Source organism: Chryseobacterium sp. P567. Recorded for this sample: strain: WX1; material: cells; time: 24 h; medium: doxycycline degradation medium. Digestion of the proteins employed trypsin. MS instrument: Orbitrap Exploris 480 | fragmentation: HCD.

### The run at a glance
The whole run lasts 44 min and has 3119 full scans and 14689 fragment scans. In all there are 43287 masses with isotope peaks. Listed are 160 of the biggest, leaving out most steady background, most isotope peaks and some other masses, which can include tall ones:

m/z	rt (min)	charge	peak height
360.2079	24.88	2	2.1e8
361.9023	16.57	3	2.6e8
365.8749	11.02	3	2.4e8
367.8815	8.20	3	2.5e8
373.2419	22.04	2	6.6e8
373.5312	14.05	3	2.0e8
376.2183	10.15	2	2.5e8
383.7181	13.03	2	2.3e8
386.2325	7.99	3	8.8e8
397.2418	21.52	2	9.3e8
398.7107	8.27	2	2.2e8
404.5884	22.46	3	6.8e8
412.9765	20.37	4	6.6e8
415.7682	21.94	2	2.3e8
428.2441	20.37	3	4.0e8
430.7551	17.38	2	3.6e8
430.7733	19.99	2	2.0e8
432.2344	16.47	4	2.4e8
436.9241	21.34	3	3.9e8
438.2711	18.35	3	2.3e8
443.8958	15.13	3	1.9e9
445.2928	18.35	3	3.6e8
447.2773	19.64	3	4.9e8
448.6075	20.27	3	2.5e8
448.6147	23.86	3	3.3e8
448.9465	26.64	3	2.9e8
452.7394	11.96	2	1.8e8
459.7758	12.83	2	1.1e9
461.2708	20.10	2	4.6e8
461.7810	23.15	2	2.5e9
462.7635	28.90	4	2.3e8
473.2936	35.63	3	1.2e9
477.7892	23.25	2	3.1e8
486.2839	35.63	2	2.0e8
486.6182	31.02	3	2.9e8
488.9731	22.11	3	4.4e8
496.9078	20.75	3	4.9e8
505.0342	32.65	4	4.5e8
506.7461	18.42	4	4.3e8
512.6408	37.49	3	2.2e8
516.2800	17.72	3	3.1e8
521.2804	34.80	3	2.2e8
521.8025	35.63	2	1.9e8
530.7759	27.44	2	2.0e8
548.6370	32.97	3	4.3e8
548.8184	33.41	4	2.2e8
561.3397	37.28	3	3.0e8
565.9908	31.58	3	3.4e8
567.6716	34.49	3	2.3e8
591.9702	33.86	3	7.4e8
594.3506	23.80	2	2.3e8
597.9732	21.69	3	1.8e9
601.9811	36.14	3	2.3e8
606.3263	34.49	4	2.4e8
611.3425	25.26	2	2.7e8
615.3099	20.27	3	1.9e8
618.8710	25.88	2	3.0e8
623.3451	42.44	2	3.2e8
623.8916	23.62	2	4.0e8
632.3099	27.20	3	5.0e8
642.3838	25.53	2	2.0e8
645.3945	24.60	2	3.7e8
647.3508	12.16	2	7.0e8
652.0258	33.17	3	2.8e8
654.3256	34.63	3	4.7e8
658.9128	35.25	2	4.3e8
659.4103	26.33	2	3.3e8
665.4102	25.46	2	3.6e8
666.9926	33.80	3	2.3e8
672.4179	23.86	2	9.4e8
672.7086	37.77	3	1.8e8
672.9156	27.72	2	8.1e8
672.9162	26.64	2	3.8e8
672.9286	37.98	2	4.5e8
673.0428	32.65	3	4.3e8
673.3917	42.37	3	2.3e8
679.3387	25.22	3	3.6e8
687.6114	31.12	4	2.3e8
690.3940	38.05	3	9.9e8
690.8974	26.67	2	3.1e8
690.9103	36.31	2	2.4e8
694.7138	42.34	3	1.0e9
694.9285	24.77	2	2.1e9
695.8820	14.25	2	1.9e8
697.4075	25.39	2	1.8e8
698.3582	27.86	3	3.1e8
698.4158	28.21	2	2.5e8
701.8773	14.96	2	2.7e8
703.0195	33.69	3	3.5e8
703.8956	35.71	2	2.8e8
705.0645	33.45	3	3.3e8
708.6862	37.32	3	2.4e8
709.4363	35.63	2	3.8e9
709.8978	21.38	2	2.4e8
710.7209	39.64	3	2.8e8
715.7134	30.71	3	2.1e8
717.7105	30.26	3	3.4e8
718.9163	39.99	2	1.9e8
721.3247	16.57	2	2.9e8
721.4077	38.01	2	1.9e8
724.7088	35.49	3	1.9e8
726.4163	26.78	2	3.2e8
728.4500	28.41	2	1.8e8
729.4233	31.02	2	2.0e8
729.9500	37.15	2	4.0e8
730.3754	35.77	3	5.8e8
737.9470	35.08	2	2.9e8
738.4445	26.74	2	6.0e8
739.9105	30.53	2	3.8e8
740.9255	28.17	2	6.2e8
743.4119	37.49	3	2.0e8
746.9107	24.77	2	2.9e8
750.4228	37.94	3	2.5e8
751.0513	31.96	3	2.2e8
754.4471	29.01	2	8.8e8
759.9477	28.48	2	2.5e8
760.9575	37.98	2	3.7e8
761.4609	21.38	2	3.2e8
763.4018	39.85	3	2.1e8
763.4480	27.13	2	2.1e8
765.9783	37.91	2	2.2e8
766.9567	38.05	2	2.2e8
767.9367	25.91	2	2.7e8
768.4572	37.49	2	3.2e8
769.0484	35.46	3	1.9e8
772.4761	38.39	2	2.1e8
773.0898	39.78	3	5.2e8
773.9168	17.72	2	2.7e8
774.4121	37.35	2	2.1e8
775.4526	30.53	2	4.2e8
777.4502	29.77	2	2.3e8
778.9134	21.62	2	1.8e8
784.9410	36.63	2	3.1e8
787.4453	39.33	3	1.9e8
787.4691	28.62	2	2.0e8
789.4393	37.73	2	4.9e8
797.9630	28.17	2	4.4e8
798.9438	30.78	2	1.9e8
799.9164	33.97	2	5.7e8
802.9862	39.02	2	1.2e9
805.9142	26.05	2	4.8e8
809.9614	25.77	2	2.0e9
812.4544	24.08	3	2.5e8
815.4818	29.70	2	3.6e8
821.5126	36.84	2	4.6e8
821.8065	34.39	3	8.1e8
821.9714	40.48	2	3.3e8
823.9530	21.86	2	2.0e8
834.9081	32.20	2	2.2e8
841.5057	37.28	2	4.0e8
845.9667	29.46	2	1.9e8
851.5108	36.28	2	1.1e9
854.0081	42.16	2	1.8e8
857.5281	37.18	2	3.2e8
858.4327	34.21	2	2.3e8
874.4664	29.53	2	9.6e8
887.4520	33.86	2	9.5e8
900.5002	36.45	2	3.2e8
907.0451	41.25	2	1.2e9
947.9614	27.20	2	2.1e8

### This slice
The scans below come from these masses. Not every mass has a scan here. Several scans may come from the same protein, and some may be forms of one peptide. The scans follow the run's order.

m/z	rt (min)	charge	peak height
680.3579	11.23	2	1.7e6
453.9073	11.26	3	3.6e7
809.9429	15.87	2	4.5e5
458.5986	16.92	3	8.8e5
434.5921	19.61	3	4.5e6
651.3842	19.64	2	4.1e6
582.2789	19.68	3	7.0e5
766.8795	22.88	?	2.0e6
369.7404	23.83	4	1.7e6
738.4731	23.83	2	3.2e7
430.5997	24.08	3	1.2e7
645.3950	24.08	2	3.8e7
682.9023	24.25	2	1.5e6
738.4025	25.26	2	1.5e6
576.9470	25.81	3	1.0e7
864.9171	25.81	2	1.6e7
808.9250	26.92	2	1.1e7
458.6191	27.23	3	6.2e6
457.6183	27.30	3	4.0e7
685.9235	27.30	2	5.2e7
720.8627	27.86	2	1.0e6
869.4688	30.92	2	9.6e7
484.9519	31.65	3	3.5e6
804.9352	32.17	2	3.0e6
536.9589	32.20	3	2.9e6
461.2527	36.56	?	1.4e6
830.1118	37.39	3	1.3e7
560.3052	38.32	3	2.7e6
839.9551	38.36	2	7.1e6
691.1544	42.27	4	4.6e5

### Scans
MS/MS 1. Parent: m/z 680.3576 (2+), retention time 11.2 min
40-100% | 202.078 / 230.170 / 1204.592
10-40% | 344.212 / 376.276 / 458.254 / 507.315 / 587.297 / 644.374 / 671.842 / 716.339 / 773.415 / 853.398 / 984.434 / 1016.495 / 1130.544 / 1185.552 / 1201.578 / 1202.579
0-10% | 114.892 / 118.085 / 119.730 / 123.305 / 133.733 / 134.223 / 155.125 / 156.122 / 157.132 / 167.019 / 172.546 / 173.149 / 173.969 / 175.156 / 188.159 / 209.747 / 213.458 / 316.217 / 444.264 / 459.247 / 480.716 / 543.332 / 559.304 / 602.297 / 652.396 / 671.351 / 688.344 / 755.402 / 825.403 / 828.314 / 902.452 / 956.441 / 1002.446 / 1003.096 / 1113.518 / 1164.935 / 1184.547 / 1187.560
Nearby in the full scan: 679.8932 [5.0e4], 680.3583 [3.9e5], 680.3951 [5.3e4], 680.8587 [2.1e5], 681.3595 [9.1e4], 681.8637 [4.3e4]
Sequences that fit:
#1 [TMT6plex]-NNEEHMK[TMT6plex] 0.99
Peak identities:
tag ion 230.170
a1 316.217
b1 344.212
y1 376.276
b2 458.254
y2 507.315
a3 559.304
b3 587.297
y3 644.374
precursor-H2O^2+ 671.351
precursor-NH3^2+ 671.842
a4 688.344
b4 716.339
y4-H2O 755.402
y4 773.415
a5 825.403
b5 853.398
y5 902.452
a6 956.441
b6 984.434
y6 1016.495

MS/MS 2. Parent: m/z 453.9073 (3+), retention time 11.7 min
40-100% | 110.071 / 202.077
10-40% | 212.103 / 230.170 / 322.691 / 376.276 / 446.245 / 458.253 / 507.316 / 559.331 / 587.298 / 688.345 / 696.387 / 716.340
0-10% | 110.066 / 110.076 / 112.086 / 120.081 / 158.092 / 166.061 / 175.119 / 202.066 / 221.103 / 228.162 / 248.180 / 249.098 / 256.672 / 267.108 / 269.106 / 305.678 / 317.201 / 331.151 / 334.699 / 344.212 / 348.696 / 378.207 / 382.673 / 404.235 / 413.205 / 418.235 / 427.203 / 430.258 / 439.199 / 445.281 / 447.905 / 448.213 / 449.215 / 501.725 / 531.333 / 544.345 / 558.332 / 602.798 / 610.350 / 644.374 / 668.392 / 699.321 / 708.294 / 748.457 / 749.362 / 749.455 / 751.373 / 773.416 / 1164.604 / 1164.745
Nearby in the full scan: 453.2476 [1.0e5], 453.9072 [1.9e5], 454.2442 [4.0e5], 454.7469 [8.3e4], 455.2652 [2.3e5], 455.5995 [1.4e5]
Same neutral mass as scan 1, at another charge. Shared peaks include scan 1's b1, b2, b3, b4, y1, y2, y3 and y4.
Sequences that fit:
#1 [TMT6plex]-NNEEHMK[TMT6plex] 0.98
Peak identities:
immonium H 110.071
tag ion 230.170
internal EH-H2O 249.098
internal EH 267.108
internal HM 269.106
y3^2+ 322.691
b1 344.212
y1 376.276
y4-H2O^2+ 378.207
b5^2+ 427.203
a2 430.258
precursor-H2O^3+ 447.905
b2 458.253
y2 507.316
b3 587.298
y3 644.374
a4 688.345
b4 716.340
y4 773.416

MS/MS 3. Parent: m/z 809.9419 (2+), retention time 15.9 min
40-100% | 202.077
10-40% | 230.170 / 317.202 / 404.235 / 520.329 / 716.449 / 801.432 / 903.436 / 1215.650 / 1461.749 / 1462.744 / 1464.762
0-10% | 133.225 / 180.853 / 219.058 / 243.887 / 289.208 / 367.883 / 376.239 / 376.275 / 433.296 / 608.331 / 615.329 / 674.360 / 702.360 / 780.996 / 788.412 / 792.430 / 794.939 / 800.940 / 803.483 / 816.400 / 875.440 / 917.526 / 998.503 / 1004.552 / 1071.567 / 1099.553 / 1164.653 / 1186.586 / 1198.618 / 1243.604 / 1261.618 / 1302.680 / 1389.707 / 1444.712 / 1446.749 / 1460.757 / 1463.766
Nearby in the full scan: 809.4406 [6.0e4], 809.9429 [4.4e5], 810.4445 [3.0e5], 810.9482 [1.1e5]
Sequences that fit:
#1 [TMT6plex]-SSPNSNSPVSGK[TMT6plex] 0.99
Peak identities:
tag ion 230.170
a1 289.208
b1 317.202
a2 376.239
y1 376.275
b2 404.235
y2 433.296
y3 520.329
y10^2+ 608.331
b4 615.329
b5 702.360
y5 716.449
a6 788.412
precursor-H2O^2+ 800.940
precursor-NH3^2+ 801.432
y6 803.483
b6 816.400
a7 875.440
b7 903.436
y7 917.526
y8 1004.552
a9 1071.567
b9 1099.553
b10 1186.586
y10-NH3 1198.618
y10 1215.650
b11 1243.604
y11 1302.680

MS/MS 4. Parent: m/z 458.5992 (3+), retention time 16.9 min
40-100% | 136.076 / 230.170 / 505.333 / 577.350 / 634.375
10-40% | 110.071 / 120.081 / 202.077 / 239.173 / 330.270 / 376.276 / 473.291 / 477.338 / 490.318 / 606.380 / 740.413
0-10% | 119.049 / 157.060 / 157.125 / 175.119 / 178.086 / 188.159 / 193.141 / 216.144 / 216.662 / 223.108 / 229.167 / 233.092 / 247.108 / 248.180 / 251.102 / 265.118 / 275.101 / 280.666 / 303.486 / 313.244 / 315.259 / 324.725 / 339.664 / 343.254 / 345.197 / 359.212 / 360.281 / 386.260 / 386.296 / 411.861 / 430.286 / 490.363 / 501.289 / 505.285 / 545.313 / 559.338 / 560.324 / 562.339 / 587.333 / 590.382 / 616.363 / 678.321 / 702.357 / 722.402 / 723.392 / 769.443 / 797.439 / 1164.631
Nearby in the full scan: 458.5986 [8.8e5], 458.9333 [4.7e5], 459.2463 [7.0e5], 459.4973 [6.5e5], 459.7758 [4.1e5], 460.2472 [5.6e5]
Sequences that fit:
#1 K[TMT6plex]FEYSNK[TMT6plex] 0.80
#2 [TMT6plex]-KFEYSNK[TMT6plex] 0.05
Peak identities (top candidate):
immonium F 120.081
immonium Y 136.076
internal YS-CO 223.108
tag ion 230.170
internal YS-H2O 233.092
internal YS 251.102
y3-NH3^2+ 280.666
a1 330.270
y1 376.276
y2-NH3 473.291
a2 477.338
y2 490.318
b2 505.333
y3-H2O 559.338
y3-NH3 560.324
y3 577.350
a3 606.380
b3-H2O 616.363
b3 634.375
y4-H2O 722.402
y4-NH3 723.392
y4 740.413
a4 769.443
b4 797.439

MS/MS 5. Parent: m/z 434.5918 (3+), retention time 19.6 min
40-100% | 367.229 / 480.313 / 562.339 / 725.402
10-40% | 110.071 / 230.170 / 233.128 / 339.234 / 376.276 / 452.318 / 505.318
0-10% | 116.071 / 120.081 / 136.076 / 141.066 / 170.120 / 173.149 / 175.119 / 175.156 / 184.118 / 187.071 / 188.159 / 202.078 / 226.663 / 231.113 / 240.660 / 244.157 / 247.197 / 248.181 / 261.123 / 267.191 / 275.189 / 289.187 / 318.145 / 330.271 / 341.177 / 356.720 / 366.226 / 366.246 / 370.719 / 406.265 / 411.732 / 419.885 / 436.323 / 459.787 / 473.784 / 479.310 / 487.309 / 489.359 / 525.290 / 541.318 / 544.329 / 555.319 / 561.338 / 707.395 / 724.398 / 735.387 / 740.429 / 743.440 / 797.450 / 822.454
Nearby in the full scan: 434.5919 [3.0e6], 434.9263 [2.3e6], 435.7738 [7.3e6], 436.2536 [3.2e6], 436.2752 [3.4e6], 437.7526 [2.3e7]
Sequences that fit:
#1 [TMT6plex]-HLPYGEK[TMT6plex] 0.99
Peak identities:
immonium H 110.071
immonium Y 136.076
b1^2+ 184.118
internal GE 187.071
tag ion 230.170
internal PY-CO 233.128
b2^2+ 240.660
y2-H2O^2+ 244.157
internal PY 261.123
b3^2+ 289.187
internal PYG 318.145
a1 339.234
b1 367.229
b4^2+ 370.719
y1 376.276
y5^2+ 411.732
a2 452.318
b2 480.313
y2-H2O 487.309
y2 505.318
y3-H2O 544.329
y3 562.339
y4-H2O 707.395
y4 725.402
b4 740.429
b5 797.450
y5 822.454

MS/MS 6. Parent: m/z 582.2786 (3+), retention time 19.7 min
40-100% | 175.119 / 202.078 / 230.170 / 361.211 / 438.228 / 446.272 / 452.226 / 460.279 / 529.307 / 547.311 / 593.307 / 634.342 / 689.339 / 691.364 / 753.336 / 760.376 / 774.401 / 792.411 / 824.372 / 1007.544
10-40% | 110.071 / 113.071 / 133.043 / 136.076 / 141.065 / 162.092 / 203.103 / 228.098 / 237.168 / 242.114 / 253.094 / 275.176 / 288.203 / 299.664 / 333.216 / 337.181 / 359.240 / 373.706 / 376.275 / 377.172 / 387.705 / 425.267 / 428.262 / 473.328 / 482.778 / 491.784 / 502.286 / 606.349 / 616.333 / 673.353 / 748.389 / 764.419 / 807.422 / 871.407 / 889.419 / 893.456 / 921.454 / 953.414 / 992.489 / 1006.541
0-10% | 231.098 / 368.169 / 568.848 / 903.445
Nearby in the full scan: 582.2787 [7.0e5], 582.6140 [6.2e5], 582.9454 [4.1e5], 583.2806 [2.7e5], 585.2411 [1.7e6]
Sequences that fit:
#1 [TMT6plex]-MVSSGTEAC[Carbamidomethyl]M[Oxidation]SAIR 0.99
Peak identities:
immonium C(cam) 133.043
y1 175.119
internal TE-CO 203.103
tag ion 230.170
internal TE 231.098
y2 288.203
a1 333.216
y3 359.240
b1 361.211
y6-H2O^2+ 368.169
y6^2+ 377.172
y4-H2O 428.262
y4 446.272
b2 460.279
y5-CH4SO 529.307
b3 547.311
y5 593.307
a4 606.349
b4-H2O 616.333
b4 634.342
b5-H2O 673.353
y6-CH4SO 689.339
b5 691.364
y6 753.336
y7-CH4SO 760.376
a6 764.419
b6-H2O 774.401
b6 792.411
y7 824.372
y8-CH4SO 889.419
a7 893.456
b7-H2O 903.445
b7 921.454
y8 953.414
b8 992.489

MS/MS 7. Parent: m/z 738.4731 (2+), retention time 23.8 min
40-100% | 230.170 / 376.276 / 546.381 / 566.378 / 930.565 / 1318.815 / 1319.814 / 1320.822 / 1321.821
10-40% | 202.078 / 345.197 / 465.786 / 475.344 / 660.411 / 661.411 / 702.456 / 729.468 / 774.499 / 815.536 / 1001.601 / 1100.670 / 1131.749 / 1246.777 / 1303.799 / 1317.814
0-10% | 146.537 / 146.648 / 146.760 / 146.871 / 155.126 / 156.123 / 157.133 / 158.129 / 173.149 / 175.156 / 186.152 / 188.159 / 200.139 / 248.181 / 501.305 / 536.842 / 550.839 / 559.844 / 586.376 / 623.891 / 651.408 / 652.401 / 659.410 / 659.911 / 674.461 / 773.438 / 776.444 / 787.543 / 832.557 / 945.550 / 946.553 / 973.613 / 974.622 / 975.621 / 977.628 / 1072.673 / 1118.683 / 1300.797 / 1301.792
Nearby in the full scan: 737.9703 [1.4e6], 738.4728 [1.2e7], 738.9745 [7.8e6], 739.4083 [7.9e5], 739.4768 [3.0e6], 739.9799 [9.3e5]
Sequences that fit:
#1 [TMT6plex]-DK[TMT6plex]LDAVK[TMT6plex] 0.99
Peak identities:
tag ion 230.170
b1 345.197
y1 376.276
b4^2+ 465.786
y2 475.344
b5^2+ 501.305
y3 546.381
b6^2+ 550.839
y6^2+ 566.378
internal K[TMT6plex]LD 586.376
y4 661.411
a2 674.461
b2 702.456
precursor-H2O^2+ 729.468
y5 774.499
a3 787.543
b3 815.536
b4 930.565
a5 973.613
b5 1001.601
a6 1072.673
b6 1100.670
y6 1131.749

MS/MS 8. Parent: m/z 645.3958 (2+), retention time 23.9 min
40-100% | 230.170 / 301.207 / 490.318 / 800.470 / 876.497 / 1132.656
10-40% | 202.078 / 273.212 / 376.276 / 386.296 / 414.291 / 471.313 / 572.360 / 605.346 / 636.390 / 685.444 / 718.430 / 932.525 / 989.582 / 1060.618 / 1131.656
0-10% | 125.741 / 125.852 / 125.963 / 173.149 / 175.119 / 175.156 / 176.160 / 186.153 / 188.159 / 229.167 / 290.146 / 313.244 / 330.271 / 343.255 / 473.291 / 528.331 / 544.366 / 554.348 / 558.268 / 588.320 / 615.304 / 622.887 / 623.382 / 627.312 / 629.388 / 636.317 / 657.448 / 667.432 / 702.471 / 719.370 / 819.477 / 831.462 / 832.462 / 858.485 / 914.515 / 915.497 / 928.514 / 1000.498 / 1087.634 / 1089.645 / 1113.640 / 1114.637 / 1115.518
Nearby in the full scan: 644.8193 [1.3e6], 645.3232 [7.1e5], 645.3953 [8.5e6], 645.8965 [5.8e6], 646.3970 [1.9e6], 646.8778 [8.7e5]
Sequences that fit:
#1 [TMT6plex]-AIGTIDNK[TMT6plex] 0.99
Peak identities:
tag ion 230.170
a1 273.212
b1 301.207
y1 376.276
a2 386.296
b2 414.291
b3 471.313
y2-NH3 473.291
y2 490.318
a4 544.366
b4-H2O 554.348
b4 572.360
y3-NH3 588.320
y3 605.346
precursor-H2O^2+ 636.390
a5 657.448
b5-H2O 667.432
b5 685.444
y4 718.430
b6 800.470
y5 819.477
y6-H2O 858.485
y6 876.497
b7 914.515
y7 989.582

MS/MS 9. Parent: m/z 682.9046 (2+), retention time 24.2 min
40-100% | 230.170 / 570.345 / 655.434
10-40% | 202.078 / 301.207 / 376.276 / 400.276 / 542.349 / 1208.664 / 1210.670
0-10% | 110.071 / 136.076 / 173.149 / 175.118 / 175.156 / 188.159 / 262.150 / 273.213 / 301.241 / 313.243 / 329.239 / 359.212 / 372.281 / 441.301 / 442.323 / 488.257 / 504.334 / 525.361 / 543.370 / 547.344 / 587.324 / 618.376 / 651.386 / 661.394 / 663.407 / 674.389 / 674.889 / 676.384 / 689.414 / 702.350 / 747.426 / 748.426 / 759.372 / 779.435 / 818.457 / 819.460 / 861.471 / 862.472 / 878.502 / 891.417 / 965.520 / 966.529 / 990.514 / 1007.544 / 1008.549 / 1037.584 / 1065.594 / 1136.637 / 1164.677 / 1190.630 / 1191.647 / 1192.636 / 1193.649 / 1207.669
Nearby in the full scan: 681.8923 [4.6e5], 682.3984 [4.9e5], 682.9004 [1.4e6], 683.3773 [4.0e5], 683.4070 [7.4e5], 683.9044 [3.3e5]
Sequences that fit:
#1 [TMT6plex]-AVFEANQK[TMT6plex] 0.90
Peak identities:
tag ion 230.170
a1 273.213
b1 301.207
a2 372.281
y1 376.276
b2 400.276
y2 504.334
b3 547.344
y3 618.376
precursor-NH3^2+ 674.389
b4 676.384
y4 689.414
b5 747.426
y5 818.457
b6 861.471
y6 965.520

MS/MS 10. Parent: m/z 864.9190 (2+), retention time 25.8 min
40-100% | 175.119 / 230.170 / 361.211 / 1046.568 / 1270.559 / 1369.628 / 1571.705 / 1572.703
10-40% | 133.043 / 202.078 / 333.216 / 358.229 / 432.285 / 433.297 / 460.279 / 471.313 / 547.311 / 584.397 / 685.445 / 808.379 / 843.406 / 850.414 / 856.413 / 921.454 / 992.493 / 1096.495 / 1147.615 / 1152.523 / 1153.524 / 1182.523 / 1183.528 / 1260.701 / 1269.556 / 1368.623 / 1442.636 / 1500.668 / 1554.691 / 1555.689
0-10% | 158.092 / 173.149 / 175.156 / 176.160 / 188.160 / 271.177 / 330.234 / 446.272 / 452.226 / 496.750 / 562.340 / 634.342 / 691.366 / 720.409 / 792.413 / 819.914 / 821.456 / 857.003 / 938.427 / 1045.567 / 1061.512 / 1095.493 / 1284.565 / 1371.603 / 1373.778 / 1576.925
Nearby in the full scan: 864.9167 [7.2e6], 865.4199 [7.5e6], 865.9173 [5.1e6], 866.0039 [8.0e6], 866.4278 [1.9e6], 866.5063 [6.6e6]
Relative to scan 6, this peptide measures about 15.99 Da lighter. The peaks in common include that scan's b3, b4, b5, b6, b7, b8, y1 and y4. Moved by the same mass: that scan's y7 to 808.379.
Sequences that fit:
#1 [TMT6plex]-MVSSGTEAC[Carbamidomethyl]MSAIR 0.99
Peak identities:
immonium C(cam) 133.043
y1-NH3 158.092
y1 175.119
tag ion 230.170
y2-NH3 271.177
a1 333.216
b1 361.211
a2 432.285
y4 446.272
b2 460.279
b3 547.311
b4 634.342
b5 691.366
b6 792.413
y7 808.379
precursor-NH3^2+ 856.413
b7 921.454
b8 992.493
y10 1095.493
b9 1152.523
b9 iso1 1153.524
y11 1182.523
y12 1269.556
y13 1368.623

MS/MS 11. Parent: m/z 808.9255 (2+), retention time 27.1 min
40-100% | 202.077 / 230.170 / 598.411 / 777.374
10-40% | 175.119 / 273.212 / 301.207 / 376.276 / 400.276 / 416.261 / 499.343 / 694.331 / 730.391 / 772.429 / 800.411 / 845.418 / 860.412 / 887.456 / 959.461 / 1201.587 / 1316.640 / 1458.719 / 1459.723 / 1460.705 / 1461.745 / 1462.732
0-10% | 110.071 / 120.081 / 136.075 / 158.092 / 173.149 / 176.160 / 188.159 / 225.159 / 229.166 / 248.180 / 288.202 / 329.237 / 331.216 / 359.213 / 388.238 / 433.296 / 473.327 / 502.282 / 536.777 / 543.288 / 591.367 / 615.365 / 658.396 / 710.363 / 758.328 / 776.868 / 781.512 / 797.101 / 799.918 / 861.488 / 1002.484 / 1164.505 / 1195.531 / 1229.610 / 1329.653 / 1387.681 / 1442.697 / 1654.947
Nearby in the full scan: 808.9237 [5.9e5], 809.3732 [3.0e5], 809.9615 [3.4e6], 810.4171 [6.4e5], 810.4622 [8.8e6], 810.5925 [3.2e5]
Sequences that fit:
#1 [TMT6plex]-ASNLDDNLEQIR 0.99
Peak identities:
y1-NH3 158.092
y1 175.119
tag ion 230.170
a1 273.212
y2 288.202
b1 301.207
b2 388.238
y3 416.261
b3 502.282
b4 615.365
b5 730.391
y6 772.429
precursor-H2O^2+ 799.918
precursor-NH3^2+ 800.411
b6 845.418
y7 887.456
b7 959.461
y8 1002.484
b9 1201.587
y10 1229.610
y11 1316.640
b10 1329.653

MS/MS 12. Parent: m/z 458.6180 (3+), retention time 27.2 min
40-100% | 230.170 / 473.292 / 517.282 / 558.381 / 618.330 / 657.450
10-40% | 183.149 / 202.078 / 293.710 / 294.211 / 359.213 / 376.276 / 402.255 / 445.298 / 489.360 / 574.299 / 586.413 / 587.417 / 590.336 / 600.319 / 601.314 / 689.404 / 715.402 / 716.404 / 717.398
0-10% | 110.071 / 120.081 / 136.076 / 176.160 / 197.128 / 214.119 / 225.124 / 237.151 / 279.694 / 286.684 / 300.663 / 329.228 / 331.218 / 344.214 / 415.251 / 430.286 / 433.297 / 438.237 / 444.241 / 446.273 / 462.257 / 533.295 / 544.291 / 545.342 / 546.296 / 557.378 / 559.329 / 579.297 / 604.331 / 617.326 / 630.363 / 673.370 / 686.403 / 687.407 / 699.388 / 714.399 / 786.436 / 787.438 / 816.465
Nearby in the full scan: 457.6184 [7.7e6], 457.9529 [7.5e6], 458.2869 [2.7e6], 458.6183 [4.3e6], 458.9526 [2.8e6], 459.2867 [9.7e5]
Sequences that fit:
#1 [TMT6plex]-NAEGLAPIK[TMT6plex] selected as M+3 0.90
Peak identities:
tag ion 230.170
y3^2+ 293.710
y3^2+ iso1 294.211
y4^2+ 329.228
b1 344.214
y1 376.276
b2 415.251
y2 489.360
b3 544.291
y3 586.413
y3 iso1 587.417
b4 601.314
y4 657.450
a5 686.403
a5 iso1 687.407
b5 714.399
b5 iso1 715.402
b5 iso2 716.404

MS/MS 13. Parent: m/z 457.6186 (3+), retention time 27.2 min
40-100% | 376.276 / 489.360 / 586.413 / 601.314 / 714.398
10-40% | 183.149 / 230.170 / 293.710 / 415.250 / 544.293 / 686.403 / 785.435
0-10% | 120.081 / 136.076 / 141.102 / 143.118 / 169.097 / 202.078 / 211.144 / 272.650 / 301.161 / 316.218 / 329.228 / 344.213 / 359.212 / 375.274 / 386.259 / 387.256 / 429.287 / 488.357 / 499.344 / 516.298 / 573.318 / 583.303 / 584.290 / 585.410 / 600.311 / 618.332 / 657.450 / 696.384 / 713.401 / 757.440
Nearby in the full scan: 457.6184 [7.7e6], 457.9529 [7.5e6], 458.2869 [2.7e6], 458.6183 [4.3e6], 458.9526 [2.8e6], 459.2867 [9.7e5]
Sequences that fit:
#1 [TMT6plex]-NAEGLAPIK[TMT6plex] 0.99
Peak identities:
internal AP-CO 141.102
internal AP 169.097
internal PI-CO 183.149
internal PI 211.144
tag ion 230.170
y3^2+ 293.710
a1 316.218
y4^2+ 329.228
b1 344.213
y1 376.276
a2 387.256
b2 415.250
y2 489.360
a3 516.298
b3 544.293
a4 573.318
b4-H2O 583.303
b4-NH3 584.290
y3 586.413
b4 601.314
y4 657.450
a5 686.403
b5-H2O 696.384
b5 714.398
a6 757.440
b6 785.435

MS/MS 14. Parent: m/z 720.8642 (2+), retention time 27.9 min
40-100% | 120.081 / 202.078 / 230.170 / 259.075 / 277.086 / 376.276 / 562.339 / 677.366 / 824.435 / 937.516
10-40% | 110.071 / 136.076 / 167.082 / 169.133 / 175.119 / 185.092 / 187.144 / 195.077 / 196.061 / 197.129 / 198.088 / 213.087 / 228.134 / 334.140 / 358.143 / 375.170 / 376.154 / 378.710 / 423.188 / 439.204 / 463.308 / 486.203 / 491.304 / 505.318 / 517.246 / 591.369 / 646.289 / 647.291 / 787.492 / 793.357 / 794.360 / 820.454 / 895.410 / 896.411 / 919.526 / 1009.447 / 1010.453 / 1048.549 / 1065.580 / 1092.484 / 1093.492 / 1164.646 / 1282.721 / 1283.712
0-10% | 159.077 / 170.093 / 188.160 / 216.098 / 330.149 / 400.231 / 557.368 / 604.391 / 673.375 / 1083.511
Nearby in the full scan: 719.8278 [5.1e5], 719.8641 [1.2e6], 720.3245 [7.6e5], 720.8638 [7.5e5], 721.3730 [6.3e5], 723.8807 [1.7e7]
Sequences that fit:
#1 EM[Oxidation]VQLFDGEK[TMT6plex] 0.99
Peak identities:
immonium F 120.081
b2-CH4SO 213.087
internal VQ 228.134
tag ion 230.170
b2-H2O 259.075
b2 277.086
b3-H2O 358.143
internal M[Oxidation]VQ 375.170
b3 376.154
y1 376.276
b4-H2O 486.203
y2 505.318
y3 562.339
y4 677.366
y5 824.435
y6 937.516
y7-NH3 1048.549
y7 1065.580
y8 1164.646

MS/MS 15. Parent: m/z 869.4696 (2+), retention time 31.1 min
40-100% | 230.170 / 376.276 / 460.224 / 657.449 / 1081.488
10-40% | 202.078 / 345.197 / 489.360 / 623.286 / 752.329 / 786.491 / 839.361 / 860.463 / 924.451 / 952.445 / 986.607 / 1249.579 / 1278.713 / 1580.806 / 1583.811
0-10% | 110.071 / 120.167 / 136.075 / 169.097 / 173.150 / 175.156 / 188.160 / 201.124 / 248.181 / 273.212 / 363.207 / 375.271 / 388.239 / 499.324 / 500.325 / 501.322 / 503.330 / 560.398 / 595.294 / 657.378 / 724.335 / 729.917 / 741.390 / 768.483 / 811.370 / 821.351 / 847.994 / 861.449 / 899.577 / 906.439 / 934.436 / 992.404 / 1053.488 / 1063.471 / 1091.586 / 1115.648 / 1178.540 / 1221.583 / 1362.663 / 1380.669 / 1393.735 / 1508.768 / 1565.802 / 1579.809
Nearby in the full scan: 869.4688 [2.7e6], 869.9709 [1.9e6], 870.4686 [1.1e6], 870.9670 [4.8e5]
Sequences that fit:
#1 [TMT6plex]-DDYESIEPAIK[TMT6plex] 0.99
Peak identities:
immonium Y 136.075
internal PA 169.097
internal SI 201.124
tag ion 230.170
b1 345.197
y1 376.276
b2 460.224
y2 489.360
y3 560.398
a3 595.294
b3 623.286
y4 657.449
a4 724.335
b4 752.329
y5-H2O 768.483
y5 786.491
a5 811.370
b5-H2O 821.351
b5 839.361
precursor-H2O^2+ 860.463
y6 899.577
a6 924.451
b6-H2O 934.436
b6 952.445
y7 986.607
a7 1053.488
b7-H2O 1063.471
b7 1081.488
y8 1115.648
b8 1178.540
a9 1221.583
b9 1249.579
y9 1278.713
b10 1362.663
y10 1393.735

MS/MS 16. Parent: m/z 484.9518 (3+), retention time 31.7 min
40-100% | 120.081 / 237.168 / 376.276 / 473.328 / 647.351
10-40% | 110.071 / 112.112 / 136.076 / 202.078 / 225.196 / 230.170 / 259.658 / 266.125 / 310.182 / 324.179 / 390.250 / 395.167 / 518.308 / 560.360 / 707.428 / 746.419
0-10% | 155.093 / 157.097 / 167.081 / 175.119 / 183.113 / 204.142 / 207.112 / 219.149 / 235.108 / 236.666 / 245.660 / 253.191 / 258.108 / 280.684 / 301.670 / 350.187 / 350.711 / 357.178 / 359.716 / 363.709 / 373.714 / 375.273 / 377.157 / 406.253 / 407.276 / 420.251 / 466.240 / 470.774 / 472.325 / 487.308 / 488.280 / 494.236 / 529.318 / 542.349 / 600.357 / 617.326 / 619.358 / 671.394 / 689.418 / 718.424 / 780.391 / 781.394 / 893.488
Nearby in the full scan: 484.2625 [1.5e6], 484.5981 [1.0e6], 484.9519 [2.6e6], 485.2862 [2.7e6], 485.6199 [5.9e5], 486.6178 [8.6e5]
Sequences that fit: no reliable match
A peptide near this m/z would explain some peaks: [TMT6plex]-VAEAAYEAIER (3+, m/z 484.26): y1 175.119, y4 488.280, b3 529.318, b4 600.357, y5 617.326, b5 671.394, y6 780.391

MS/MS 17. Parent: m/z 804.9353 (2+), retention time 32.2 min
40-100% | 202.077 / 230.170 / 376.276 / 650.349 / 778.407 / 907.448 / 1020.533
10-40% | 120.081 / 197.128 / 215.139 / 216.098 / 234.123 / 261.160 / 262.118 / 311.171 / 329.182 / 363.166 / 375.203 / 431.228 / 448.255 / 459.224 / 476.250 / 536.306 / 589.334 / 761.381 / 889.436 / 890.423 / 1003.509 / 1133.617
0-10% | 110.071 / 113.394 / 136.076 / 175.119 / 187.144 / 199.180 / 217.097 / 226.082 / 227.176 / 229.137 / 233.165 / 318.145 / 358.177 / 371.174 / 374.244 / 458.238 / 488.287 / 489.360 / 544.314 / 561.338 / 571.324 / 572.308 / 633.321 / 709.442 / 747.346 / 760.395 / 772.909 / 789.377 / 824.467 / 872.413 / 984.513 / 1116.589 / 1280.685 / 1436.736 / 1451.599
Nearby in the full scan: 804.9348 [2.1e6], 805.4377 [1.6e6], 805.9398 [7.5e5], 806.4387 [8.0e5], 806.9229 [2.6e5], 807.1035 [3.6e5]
Sequences that fit:
#1 ITNFLLEQNC[Carbamidomethyl]K[TMT6plex] 0.99
Peak identities:
immonium F 120.081
a2 187.144
b2-H2O 197.128
internal LL-CO 199.180
b2 215.139
internal TN 216.098
internal LL 227.176
tag ion 230.170
internal FL-CO 233.165
internal NF-CO 234.123
internal FL 261.160
internal NF 262.118
b3-H2O 311.171
b3 329.182
internal TNF 363.166
internal FLL 374.244
internal NFL 375.203
y1 376.276
a4 448.255
b4-H2O 458.238
b4-NH3 459.224
b4 476.250
internal NFLL 488.287
y2 536.306
a5 561.338
b5-H2O 571.324
b5-NH3 572.308
b5 589.334
y3-NH3 633.321
y3 650.349
y4-H2O 760.395
y4-NH3 761.381
y4 778.407
y5-H2O 889.436
y5-NH3 890.423
y5 907.448
y6-NH3 1003.509
y6 1020.533
y7-NH3 1116.589
y7 1133.617
y8 1280.685

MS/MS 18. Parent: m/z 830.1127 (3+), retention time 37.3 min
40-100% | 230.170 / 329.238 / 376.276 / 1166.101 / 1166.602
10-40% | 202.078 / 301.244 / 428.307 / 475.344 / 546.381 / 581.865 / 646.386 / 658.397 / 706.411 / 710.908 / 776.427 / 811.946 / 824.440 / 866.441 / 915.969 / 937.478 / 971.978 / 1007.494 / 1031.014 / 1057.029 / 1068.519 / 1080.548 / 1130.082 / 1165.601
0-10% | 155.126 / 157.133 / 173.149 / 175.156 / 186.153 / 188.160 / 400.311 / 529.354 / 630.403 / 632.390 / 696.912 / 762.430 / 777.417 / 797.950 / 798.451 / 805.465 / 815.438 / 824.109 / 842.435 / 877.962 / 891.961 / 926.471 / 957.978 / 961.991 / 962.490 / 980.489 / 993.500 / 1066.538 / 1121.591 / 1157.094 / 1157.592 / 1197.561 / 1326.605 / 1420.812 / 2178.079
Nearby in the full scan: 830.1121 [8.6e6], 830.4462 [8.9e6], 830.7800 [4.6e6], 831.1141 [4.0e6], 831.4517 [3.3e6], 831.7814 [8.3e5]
Sequences that fit:
#1 [TMT6plex]-VVTEFK[TMT6plex]EEMAC[Carbamidomethyl]C[Carbamidomethyl]AVK[TMT6plex] 0.99
Peak identities:
tag ion 230.170
a1 301.244
b1 329.238
y1 376.276
a2 400.311
b2 428.307
y2 475.344
b3 529.354
y3 546.381
b6^2+ 581.865
a4 630.403
b7^2+ 646.386
b4 658.397
y4 706.411
b8^2+ 710.908
b9^2+ 776.427
b5 805.465
b10^2+ 811.946
precursor-H2O^3+ 824.109
precursor-NH3^3+ 824.440
y10^2+ 842.435
y5 866.441
b11^2+ 891.961
y11^2+ 915.969
y6 937.478
b12^2+ 971.978
y12^2+ 980.489
b13^2+ 1007.494
y13^2+ 1031.014
b14^2+ 1057.029
y7 1068.519
y14^2+ 1080.548
y8 1197.561
y9 1326.605
b8 1420.812

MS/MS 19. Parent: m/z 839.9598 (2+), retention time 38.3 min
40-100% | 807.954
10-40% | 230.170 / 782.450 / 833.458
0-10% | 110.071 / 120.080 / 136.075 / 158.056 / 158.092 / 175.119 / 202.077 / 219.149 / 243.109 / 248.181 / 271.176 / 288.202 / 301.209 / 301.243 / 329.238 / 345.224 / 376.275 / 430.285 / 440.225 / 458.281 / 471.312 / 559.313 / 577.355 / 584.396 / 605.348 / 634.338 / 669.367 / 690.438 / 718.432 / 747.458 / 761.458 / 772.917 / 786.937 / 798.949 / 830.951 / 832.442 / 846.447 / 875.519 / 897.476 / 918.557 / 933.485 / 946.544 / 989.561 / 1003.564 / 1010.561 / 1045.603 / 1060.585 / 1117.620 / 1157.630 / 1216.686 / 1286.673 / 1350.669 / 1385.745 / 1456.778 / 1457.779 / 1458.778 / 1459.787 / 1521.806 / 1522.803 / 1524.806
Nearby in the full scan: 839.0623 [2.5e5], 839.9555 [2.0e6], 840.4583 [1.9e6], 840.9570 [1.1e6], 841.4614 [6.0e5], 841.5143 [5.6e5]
Sequences that fit:
#1 [TMT6plex]-VEFIDIGGPSM[Oxidation]LR 0.90
Peak identities:
immonium F 120.080
y1-NH3 158.092
y1 175.119
tag ion 230.170
y2-NH3 271.176
y2 288.202
a1 301.243
b1 329.238
a2 430.285
b2 458.281
a3 577.355
b3 605.348
y7-CH4SO 669.367
a4 690.438
b4 718.432
y8-CH4SO 782.450
precursor-CH4SO^2+ 807.954
precursor-H2O^2+ 830.951
b5 833.458
y8 846.447
y9-CH4SO 897.476
b6 946.544
b7 1003.564
y10-CH4SO 1010.561
b8 1060.585
b9 1157.630
y12-CH4SO 1286.673
y12 1350.669

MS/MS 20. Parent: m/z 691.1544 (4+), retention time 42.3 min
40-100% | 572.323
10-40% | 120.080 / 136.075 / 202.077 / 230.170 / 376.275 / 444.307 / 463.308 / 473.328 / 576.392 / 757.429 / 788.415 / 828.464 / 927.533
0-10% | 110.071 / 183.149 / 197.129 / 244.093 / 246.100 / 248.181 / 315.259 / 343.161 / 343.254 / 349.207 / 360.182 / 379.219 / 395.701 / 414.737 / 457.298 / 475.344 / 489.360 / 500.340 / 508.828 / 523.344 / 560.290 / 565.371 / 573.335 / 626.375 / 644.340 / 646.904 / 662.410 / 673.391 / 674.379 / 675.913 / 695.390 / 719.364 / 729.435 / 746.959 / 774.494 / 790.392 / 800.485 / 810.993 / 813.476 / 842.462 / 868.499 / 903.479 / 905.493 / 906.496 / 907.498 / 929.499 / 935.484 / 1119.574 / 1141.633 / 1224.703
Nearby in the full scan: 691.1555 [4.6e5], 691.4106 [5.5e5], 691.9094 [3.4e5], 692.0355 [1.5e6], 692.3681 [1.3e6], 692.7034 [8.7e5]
Sequences that fit:
#1 [TMT6plex]-LDEGLAVVDQISYIEGK[TMT6plex]PK[TMT6plex] 0.99
Peak identities:
immonium Y 136.075
tag ion 230.170
a1 315.259
internal VDQ 343.161
b1 343.254
y1 376.275
y4^2+ 444.307
y2 473.328
y5^2+ 508.828
y6^2+ 565.371
b4 644.340
y7^2+ 646.904
a5 729.435
y9^2+ 746.959
b5 757.429
y10^2+ 810.993
b6 828.464
y11^2+ 868.499
b7 927.533
b9 1141.633

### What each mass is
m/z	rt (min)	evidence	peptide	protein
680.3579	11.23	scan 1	[TMT6plex]-NNEEHMK[TMT6plex]	purH
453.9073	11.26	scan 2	[TMT6plex]-NNEEHMK[TMT6plex]	purH
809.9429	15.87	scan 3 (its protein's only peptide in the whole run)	[TMT6plex]-SSPNSNSPVSGK[TMT6plex]	T9SS type A sorting domain-containing protein (A0A411DI76) (rests on one peptide)
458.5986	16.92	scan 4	K[TMT6plex]FEYSNK[TMT6plex] (site uncertain)	hemL
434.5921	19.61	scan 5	[TMT6plex]-HLPYGEK[TMT6plex]	murI
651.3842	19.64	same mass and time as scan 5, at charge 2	[TMT6plex]-HLPYGEK[TMT6plex]	murI
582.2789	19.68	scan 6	[TMT6plex]-MVSSGTEAC[Carbamidomethyl]M[Oxidation]SAIR	hemL
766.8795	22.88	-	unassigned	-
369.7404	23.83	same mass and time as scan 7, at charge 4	[TMT6plex]-DK[TMT6plex]LDAVK[TMT6plex]	DUF4292 domain-containing protein (A0A411DJZ7)
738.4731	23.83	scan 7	[TMT6plex]-DK[TMT6plex]LDAVK[TMT6plex]	DUF4292 domain-containing protein (A0A411DJZ7)
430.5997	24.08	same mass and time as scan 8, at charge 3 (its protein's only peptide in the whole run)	[TMT6plex]-AIGTIDNK[TMT6plex]	YfhO family protein (A0A411DJ04) (rests on one peptide)
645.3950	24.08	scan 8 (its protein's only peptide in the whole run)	[TMT6plex]-AIGTIDNK[TMT6plex]	YfhO family protein (A0A411DJ04) (rests on one peptide)
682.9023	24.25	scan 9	[TMT6plex]-AVFEANQK[TMT6plex]	speB
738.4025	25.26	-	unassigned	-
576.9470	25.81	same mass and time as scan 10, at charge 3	[TMT6plex]-MVSSGTEAC[Carbamidomethyl]MSAIR	hemL
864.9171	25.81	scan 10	[TMT6plex]-MVSSGTEAC[Carbamidomethyl]MSAIR	hemL
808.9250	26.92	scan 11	[TMT6plex]-ASNLDDNLEQIR	M13 family peptidase (A0A411DQS2)
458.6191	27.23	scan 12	[TMT6plex]-NAEGLAPIK[TMT6plex] selected as M+3	M13 family peptidase (A0A411DQS2)
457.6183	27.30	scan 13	[TMT6plex]-NAEGLAPIK[TMT6plex]	M13 family peptidase (A0A411DQS2)
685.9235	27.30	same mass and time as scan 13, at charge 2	[TMT6plex]-NAEGLAPIK[TMT6plex]	M13 family peptidase (A0A411DQS2)
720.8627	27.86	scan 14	EM[Oxidation]VQLFDGEK[TMT6plex]	DUF4292 domain-containing protein (A0A411DJZ7)
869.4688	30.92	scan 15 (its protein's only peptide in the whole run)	[TMT6plex]-DDYESIEPAIK[TMT6plex]	carA (rests on one peptide)
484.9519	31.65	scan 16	unassigned	-
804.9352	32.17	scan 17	ITNFLLEQNC[Carbamidomethyl]K[TMT6plex]	murI
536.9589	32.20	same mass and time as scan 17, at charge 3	ITNFLLEQNC[Carbamidomethyl]K[TMT6plex]	murI
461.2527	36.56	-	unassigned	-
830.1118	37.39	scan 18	[TMT6plex]-VVTEFK[TMT6plex]EEMAC[Carbamidomethyl]C[Carbamidomethyl]AVK[TMT6plex]	purH
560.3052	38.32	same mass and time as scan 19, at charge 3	[TMT6plex]-VEFIDIGGPSM[Oxidation]LR	purH
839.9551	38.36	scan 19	[TMT6plex]-VEFIDIGGPSM[Oxidation]LR	purH
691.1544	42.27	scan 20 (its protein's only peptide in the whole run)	[TMT6plex]-LDEGLAVVDQISYIEGK[TMT6plex]PK[TMT6plex]	Pseudouridine synthase (A0A411DU56) (rests on one peptide)

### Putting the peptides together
- Scans 1, 2, 18 and 19: 3 peptides of Bifunctional purine biosynthesis protein PurH (purH, A0AAD0YSB6, Chryseobacterium indologenes). These scans cover residues 80-86, 120-132 and 256-270 of its 505 residues.
- Scans 4, 6 and 10: 2 peptides of Glutamate-1-semialdehyde 2,1-aminomutase (hemL, A0AAD1DVB4, Chryseobacterium indologenes). These scans cover residues 113-126 and 423-429 of its 429 residues.
- Scans 5 and 17: 2 peptides of Glutamate racemase (murI, A0AAD0YZ53, Chryseobacterium indologenes). These scans cover residues 50-56 and 68-78 of its 276 residues.
- Scans 7 and 14: 2 peptides of DUF4292 domain-containing protein (EU348_05575, A0A411DJZ7, Chryseobacterium indologenes). These scans cover residues 54-60 and 96-105 of its 228 residues.
- Scans 11, 12 and 13: 2 peptides of M13 family peptidase (EU348_16575, A0A411DQS2, Chryseobacterium indologenes). These scans cover residues 136-144 and 333-344 of its 698 residues.